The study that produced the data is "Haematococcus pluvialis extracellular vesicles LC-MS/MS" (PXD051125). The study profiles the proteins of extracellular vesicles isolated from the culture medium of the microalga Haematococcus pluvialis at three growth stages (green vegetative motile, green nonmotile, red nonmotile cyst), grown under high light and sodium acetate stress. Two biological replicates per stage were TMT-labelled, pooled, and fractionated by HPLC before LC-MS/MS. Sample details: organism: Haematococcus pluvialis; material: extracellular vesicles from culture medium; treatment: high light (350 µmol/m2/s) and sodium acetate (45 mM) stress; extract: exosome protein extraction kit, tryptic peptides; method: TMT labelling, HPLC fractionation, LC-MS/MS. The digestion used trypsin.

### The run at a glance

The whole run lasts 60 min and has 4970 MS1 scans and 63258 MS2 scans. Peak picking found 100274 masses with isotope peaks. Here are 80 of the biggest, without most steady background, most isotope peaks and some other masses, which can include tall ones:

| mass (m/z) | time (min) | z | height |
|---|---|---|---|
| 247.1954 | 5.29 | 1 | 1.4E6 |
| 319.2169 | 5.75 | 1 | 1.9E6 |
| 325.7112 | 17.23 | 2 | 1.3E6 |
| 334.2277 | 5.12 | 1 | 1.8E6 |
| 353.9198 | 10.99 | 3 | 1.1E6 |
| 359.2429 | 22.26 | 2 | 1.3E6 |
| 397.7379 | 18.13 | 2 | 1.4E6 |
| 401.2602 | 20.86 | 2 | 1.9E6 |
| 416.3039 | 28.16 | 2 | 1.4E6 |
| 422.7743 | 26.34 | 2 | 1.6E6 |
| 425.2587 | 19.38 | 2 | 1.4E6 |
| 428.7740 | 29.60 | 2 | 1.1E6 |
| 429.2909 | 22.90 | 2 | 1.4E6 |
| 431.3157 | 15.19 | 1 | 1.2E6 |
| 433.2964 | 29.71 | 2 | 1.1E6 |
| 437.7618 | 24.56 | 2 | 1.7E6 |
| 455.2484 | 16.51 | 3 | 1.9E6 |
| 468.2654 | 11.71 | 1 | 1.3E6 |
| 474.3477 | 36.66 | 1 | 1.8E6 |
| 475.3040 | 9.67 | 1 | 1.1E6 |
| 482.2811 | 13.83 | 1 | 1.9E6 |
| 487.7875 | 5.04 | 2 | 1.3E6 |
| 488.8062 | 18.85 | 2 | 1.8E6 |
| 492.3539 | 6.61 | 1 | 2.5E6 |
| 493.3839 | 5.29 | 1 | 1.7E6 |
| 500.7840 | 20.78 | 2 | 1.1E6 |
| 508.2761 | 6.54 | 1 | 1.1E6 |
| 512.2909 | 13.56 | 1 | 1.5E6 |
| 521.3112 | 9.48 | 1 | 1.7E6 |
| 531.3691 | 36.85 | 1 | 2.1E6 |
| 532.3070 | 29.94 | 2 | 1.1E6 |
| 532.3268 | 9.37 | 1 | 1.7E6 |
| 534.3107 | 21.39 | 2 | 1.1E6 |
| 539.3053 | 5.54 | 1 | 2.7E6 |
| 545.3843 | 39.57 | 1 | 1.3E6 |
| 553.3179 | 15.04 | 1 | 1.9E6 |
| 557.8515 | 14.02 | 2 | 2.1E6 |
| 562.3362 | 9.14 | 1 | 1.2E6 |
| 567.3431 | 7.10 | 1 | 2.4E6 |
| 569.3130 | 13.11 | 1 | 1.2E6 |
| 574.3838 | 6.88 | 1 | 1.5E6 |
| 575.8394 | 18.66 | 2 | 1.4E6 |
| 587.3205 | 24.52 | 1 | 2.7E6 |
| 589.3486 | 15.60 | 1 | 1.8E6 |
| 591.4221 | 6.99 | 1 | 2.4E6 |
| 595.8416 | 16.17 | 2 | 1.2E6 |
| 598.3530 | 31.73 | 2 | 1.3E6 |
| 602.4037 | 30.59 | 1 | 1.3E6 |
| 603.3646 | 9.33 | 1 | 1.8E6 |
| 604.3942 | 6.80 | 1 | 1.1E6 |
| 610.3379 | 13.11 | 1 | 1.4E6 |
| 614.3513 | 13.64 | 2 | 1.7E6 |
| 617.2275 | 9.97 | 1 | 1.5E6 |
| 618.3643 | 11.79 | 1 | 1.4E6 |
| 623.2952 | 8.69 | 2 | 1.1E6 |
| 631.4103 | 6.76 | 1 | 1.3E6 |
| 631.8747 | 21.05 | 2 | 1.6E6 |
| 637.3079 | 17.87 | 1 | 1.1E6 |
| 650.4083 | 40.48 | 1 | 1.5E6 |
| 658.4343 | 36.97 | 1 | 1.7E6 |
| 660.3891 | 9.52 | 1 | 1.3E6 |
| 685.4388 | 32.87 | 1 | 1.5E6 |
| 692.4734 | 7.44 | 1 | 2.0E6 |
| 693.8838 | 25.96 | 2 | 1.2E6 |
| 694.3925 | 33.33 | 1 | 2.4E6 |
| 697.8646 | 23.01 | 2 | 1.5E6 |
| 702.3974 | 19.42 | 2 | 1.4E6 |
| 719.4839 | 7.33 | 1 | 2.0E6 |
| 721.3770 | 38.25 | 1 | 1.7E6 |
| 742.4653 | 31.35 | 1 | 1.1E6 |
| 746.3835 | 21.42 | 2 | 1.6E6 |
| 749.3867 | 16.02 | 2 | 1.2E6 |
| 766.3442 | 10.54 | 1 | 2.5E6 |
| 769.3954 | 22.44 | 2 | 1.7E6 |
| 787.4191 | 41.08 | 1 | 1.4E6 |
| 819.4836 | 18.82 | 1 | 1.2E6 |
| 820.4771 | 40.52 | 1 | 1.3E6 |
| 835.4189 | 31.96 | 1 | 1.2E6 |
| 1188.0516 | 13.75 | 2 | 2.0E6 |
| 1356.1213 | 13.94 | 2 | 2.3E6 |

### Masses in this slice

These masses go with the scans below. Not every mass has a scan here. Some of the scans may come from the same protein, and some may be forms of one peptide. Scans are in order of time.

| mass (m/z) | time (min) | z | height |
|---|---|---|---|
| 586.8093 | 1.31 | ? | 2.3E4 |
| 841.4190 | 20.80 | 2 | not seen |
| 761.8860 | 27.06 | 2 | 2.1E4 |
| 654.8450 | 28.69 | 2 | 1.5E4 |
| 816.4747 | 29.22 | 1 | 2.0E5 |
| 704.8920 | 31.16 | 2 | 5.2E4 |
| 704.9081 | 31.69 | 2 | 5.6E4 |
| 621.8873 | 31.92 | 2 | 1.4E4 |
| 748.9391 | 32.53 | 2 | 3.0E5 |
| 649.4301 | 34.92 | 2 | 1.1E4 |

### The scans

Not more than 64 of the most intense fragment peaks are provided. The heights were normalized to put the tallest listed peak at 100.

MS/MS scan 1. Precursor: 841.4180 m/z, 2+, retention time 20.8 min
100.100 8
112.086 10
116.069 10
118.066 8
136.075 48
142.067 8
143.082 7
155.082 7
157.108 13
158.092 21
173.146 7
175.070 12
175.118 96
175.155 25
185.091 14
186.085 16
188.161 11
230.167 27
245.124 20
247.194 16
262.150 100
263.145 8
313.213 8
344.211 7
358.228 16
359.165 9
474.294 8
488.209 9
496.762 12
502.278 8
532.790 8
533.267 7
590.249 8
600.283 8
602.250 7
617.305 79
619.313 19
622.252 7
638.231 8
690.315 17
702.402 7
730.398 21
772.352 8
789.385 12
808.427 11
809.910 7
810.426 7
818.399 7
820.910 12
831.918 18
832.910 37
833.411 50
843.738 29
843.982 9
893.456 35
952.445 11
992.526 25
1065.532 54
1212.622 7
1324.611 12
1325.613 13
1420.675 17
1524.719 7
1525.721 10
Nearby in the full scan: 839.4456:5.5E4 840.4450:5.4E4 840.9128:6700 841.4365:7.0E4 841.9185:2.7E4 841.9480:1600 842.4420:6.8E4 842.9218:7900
Sequences that fit:
  (+229.16)-QGSDLYVANAGDSR, very strong
Protein: PPM-type phosphatase domain-containing protein (HaLaN_00071, A0A699Y8B0, Haematococcus lacustris)
Labelled peaks: immonium R-17 (112.086), immonium Y (136.075), y1-18 (157.108), y1-17 (158.092), y1 (175.118), internal AN (186.085), cleaved tag (230.167), y2-17 (245.124), y2 (262.150), b1 (358.228), y3-18 (359.165), y5-17 (488.209), b3 (502.278), y10(2+) (533.267), b4-17 (600.283), y6-17 (602.250), b4 (617.305), y7 (690.315), a5 (702.402), b5 (730.398), y8-17 (772.352), y8 (789.385), precursor-17(2+) (832.910), precursor-17(2+) M+1 (833.411), b6 (893.456), y9 (952.445), b7 (992.526), y10 (1065.532), y13 (1324.611), y13 M+1 (1325.613), b12 (1420.675)

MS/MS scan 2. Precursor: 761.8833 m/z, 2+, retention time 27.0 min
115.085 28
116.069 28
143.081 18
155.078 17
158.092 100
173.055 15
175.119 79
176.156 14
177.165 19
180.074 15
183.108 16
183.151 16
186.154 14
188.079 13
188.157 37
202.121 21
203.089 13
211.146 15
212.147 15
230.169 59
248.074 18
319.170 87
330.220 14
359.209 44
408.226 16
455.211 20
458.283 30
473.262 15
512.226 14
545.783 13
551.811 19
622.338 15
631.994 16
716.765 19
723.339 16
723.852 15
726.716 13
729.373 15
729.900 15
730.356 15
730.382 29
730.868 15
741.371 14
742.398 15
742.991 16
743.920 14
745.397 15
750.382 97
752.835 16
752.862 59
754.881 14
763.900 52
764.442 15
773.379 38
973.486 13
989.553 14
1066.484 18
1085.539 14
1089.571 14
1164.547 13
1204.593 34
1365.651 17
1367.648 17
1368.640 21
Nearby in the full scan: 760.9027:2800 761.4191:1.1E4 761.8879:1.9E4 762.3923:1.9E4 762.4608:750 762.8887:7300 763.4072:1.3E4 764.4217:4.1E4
Sequences that fit:
  (+229.16)-EVYEPLEDGSR, very strong
Protein: Guanosine nucleotide diphosphate dissociation inhibitor (HaLaN_10276, A0A699Z4P5, Haematococcus lacustris)
Labelled peaks: y1-17 (158.092), y1 (175.119), cleaved tag (230.169), y3 (319.170), b1 (359.209), internal PLED (455.211), b2 (458.283), b4 (750.382), y7 (773.379), b7 (1089.571), y10 (1164.547), b8 (1204.593)

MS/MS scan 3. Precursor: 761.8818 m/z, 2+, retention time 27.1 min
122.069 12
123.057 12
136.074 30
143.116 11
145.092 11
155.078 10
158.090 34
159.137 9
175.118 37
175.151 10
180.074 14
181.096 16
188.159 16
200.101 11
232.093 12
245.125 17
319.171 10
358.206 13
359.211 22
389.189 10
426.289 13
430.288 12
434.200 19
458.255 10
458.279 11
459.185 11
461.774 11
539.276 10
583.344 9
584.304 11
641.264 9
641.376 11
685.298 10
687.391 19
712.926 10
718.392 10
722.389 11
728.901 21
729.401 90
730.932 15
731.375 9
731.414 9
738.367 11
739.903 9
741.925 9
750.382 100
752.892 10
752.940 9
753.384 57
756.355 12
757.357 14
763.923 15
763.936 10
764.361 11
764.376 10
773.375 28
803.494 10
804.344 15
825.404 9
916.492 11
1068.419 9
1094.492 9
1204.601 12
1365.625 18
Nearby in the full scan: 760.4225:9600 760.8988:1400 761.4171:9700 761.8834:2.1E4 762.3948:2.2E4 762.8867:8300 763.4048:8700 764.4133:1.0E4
The same precursor as scan 2 and at about the same time. Recurring here: that scan's b1, b2, b4, b8, y1, y3 and y7.
Sequences that fit:
  (+229.16)-EVYEPLEDGSR, very strong
Protein: Guanosine nucleotide diphosphate dissociation inhibitor (HaLaN_10276, A0A699Z4P5, Haematococcus lacustris)
Labelled peaks: immonium Y (136.074), y1-17 (158.090), y1 (175.118), y2-17 (245.125), y3 (319.171), b1 (359.211), a2 (430.288), y4 (434.200), b2 (458.279), a4 (722.389), b4 (750.382), y7-17 (756.355), y7 (773.375), b8 (1204.601)

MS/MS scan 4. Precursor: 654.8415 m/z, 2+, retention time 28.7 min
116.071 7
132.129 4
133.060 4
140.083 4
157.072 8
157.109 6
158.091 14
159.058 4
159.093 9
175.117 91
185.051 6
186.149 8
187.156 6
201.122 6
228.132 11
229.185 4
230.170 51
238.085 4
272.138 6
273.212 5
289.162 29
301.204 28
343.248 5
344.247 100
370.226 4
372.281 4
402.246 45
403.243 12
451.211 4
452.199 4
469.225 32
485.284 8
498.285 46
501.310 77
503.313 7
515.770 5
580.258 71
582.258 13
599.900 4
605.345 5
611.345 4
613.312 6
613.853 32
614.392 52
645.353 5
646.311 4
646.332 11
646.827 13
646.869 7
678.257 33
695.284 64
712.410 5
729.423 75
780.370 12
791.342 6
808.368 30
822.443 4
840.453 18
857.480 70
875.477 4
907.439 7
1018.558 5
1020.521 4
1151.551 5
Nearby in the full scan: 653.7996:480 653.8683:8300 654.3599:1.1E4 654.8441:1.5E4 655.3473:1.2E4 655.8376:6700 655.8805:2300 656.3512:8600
Sequences that fit:
  (+229.16)-AC(+47.98)QDLVINR, strong
Protein: 26S proteasome non-ATPase regulatory subunit 1 homolog (HaLaN_17788, A0A699ZNY0, Haematococcus lacustris)
Labelled peaks: y1-18 (157.109), y1-17 (158.091), y1 (175.117), internal IN (228.132), cleaved tag (230.170), y2-17 (272.138), a1 (273.212), y2 (289.162), b1 (301.204), y3 (402.246), b2 (452.199), y4 (501.310), b3 (580.258), y5 (614.392), precursor-17(2+) (646.332), b4-17 (678.257), b4 (695.284), y6 (729.423), a5 (780.370), b5-17 (791.342), b5 (808.368), y7-17 (840.453), y7 (857.480), b6 (907.439), b7 (1020.521)

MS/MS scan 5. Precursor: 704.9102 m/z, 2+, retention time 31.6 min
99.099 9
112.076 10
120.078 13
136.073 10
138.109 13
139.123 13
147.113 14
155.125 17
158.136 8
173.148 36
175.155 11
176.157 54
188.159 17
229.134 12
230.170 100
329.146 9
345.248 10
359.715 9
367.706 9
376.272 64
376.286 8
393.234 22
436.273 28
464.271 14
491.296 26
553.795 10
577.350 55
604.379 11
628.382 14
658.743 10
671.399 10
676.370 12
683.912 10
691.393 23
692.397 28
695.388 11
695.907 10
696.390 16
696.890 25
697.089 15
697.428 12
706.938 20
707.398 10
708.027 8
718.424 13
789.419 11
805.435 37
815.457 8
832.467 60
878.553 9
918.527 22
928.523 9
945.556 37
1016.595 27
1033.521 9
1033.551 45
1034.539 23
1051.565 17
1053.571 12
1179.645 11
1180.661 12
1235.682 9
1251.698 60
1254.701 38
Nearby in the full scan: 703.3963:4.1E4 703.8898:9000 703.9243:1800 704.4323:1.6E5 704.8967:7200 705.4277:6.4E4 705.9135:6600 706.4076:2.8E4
Sequences that fit:
  (+229.16)-YALNNLDK(+229.16), very strong
Protein: 26S proteasome non-ATPase regulatory subunit 1 homolog (HaLaN_17788, A0A699ZNY0, Haematococcus lacustris)
Labelled peaks: immonium Y (136.073), cleaved tag (230.170), y4(2+) (359.715), y1 (376.272), b1 (393.234), a2 (436.273), b2 (464.271), y2 (491.296), b3 (577.350), y3 (604.379), b4 (691.393), precursor-18(2+) (695.907), precursor-17(2+) (696.390), precursor-17(2+) M+1 (696.890), y4 (718.424), b5 (805.435), y5-17 (815.457), y5 (832.467), b6 (918.527), y6-17 (928.523), y6 (945.556), y7 (1016.595), b7 (1033.551)

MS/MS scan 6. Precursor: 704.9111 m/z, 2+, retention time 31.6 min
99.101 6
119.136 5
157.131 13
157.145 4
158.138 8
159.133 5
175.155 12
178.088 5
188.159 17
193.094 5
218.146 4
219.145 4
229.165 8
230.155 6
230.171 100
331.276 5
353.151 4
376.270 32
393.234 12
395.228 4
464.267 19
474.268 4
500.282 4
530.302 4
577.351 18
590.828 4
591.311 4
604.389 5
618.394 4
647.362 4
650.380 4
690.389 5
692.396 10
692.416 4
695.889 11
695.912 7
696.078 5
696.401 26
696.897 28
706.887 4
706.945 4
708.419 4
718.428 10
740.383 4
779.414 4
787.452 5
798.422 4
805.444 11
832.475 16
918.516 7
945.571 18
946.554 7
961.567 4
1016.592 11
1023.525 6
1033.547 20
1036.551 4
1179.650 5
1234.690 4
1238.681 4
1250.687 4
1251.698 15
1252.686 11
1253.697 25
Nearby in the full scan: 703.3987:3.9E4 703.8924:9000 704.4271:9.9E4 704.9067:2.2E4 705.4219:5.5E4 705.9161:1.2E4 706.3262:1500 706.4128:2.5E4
Same precursor as scan 5 and at about the same time. Recurring here: that scan's b6, b7, y1, y3, y4, y5, y6 and y7.
Sequences that fit:
  (+229.16)-YALNNLDK(+229.16), very strong
Protein: 26S proteasome non-ATPase regulatory subunit 1 homolog (HaLaN_17788, A0A699ZNY0, Haematococcus lacustris)
Labelled peaks: cleaved tag (230.171), y1 (376.270), b1 (393.234), b2 (464.267), y2-17 (474.268), y7-17(2+) (500.282), b3 (577.351), y3 (604.389), precursor-18(2+) (695.912), precursor-17(2+) (696.401), precursor-17(2+) M+1 (696.897), y4 (718.428), b5 (805.444), y5 (832.475), b6 (918.516), y6 (945.571), y7 (1016.592), b7 (1033.547)

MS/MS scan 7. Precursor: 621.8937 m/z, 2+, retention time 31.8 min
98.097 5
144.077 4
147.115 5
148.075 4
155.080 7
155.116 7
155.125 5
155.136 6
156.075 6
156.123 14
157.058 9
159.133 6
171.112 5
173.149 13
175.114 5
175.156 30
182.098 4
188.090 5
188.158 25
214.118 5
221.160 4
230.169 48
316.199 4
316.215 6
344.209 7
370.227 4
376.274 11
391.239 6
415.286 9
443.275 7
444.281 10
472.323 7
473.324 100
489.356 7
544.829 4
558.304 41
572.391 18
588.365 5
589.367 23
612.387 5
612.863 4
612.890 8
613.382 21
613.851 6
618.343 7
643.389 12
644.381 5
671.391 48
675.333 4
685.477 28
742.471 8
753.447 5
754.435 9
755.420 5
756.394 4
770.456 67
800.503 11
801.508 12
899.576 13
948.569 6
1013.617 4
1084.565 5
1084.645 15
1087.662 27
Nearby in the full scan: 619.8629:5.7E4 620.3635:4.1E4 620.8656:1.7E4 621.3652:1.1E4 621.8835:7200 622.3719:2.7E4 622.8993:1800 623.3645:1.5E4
Sequences that fit:
  (+229.16)-NVDLVPK(+229.16), very strong
Protein: Guanosine nucleotide diphosphate dissociation inhibitor (HaLaN_10276, A0A699Z4P5, Haematococcus lacustris)
Labelled peaks: cleaved tag (230.169), a1 (316.215), b1 (344.209), y1 (376.274), a2 (415.286), b2 (443.275), y2 (473.324), b3 (558.304), y3 (572.391), precursor-18(2+) (612.890), precursor-17(2+) (613.382), a4 (643.389), b4 (671.391), y4 (685.477), b5 (770.456), y5 (800.503), y6 (899.576)

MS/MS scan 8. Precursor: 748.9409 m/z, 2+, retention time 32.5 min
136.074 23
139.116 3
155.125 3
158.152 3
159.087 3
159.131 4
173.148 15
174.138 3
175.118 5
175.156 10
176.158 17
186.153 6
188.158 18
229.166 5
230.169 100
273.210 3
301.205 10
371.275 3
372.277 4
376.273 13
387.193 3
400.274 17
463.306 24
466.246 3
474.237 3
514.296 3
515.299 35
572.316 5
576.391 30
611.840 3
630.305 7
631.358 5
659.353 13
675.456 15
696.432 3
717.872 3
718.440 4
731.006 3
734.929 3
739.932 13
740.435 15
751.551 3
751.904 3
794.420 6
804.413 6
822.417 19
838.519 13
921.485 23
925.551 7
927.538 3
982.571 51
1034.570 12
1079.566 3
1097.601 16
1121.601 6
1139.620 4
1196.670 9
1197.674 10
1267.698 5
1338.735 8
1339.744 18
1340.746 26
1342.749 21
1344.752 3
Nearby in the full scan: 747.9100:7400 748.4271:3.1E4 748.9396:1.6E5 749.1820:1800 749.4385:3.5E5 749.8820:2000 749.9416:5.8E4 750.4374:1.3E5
Sequences that fit:
  (+229.16)-AVDGSYVLSK(+229.16), very strong
Protein: Guanosine nucleotide diphosphate dissociation inhibitor (HaLaN_10276, A0A699Z4P5, Haematococcus lacustris)
Labelled peaks: immonium Y (136.074), cleaved tag (230.169), a1 (273.210), b1 (301.205), a2 (372.277), y1 (376.273), b2 (400.274), y2 (463.306), b3 (515.299), b4 (572.316), y3 (576.391), a5 (631.358), b5 (659.353), y4 (675.456), precursor-18(2+) (739.932), precursor-18(2+) M+1 (740.435), a6 (794.420), b6-18 (804.413), b6 (822.417), y5 (838.519), b7 (921.485), y6 (925.551), y7 (982.571), b8 (1034.570), y8 (1097.601), b9 (1121.601), y9 (1196.670), y9 M+1 (1197.674)

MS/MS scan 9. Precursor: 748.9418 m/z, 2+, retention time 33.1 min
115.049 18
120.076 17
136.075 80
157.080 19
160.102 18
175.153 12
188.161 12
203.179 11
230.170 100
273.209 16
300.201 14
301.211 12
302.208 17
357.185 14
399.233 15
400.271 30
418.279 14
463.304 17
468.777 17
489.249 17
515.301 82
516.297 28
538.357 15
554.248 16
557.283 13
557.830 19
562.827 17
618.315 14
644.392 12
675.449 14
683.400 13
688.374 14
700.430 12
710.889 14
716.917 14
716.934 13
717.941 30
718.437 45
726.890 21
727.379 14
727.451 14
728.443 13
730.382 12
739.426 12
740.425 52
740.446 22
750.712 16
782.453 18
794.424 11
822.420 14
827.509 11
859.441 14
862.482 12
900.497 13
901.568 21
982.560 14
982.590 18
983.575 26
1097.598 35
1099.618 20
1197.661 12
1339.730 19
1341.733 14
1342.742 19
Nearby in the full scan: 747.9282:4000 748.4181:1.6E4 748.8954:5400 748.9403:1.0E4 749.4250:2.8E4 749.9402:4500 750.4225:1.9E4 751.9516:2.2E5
The same precursor as scan 8. The peaks in common include that scan's b1, b2, b3, b6, y2, y4, y7 and y8.
Sequences that fit:
  (+229.16)-AVDGSYVLSK(+229.16), strong
Protein: Guanosine nucleotide diphosphate dissociation inhibitor (HaLaN_10276, A0A699Z4P5, Haematococcus lacustris)
Labelled peaks: immonium Y (136.075), cleaved tag (230.170), a1 (273.209), b1 (301.211), b2 (400.271), y2 (463.304), b3 (515.301), y4 (675.449), precursor-17(2+) (740.425), a6 (794.424), b6 (822.420), y7 (982.590), y8 (1097.598)

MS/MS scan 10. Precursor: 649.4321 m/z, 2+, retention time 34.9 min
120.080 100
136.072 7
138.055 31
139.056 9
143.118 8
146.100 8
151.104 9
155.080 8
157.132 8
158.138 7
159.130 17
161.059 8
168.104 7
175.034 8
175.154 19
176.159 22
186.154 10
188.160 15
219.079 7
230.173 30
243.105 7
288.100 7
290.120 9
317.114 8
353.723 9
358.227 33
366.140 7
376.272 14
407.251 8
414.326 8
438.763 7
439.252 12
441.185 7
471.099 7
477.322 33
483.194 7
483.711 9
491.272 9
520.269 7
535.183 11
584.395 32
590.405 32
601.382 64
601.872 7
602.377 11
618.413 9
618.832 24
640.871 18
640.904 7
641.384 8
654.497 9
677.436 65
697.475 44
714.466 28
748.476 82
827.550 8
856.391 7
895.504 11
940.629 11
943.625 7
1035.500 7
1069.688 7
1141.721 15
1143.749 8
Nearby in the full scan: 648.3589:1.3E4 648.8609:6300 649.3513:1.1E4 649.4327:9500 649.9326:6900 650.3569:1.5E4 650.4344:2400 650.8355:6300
Sequences that fit:
  (+229.16)-QIILPQK(+229.16), strong
Protein: Guanosine nucleotide diphosphate dissociation inhibitor (HaLaN_10276, A0A699Z4P5, Haematococcus lacustris)
Labelled peaks: b1 (358.227), y1 (376.272), b3 (584.395), y3 (601.382), b4 (697.475), y4 (714.466), y5 (827.550), y6 (940.629)

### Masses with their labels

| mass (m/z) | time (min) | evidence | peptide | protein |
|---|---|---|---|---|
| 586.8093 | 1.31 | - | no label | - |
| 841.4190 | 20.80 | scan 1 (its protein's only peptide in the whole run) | (+229.16)-QGSDLYVANAGDSR | PPM-type phosphatase domain-containing protein (A0A699Y8B0) (rests on one peptide) |
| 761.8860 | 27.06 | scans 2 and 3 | (+229.16)-EVYEPLEDGSR | Guanosine nucleotide diphosphate dissociation inhibitor (A0A699Z4P5) |
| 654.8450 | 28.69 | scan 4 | (+229.16)-AC(+47.98)QDLVINR | 26S proteasome non-ATPase regulatory subunit 1 homolog (A0A699ZNY0) |
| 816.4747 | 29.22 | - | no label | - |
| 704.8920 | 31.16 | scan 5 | (+229.16)-YALNNLDK(+229.16) | 26S proteasome non-ATPase regulatory subunit 1 homolog (A0A699ZNY0) |
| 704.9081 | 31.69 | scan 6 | (+229.16)-YALNNLDK(+229.16) | 26S proteasome non-ATPase regulatory subunit 1 homolog (A0A699ZNY0) |
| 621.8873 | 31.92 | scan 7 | (+229.16)-NVDLVPK(+229.16) | Guanosine nucleotide diphosphate dissociation inhibitor (A0A699Z4P5) |
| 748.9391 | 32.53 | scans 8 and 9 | (+229.16)-AVDGSYVLSK(+229.16) | Guanosine nucleotide diphosphate dissociation inhibitor (A0A699Z4P5) |
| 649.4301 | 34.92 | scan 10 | (+229.16)-QIILPQK(+229.16) | Guanosine nucleotide diphosphate dissociation inhibitor (A0A699Z4P5) |

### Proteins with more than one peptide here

- Scans 2, 3, 7, 8, 9 and 10: 4 peptides of Guanosine nucleotide diphosphate dissociation inhibitor (HaLaN_10276, A0A699Z4P5, Haematococcus lacustris). These scans cover residues 40-46, 71-80, 252-258 and 319-329 of its 362 residues.
- Scans 4, 5 and 6: 2 peptides of 26S proteasome non-ATPase regulatory subunit 1 homolog (HaLaN_17788, A0A699ZNY0, Haematococcus lacustris). These scans cover residues 24-31 and 183-191 of its 355 residues.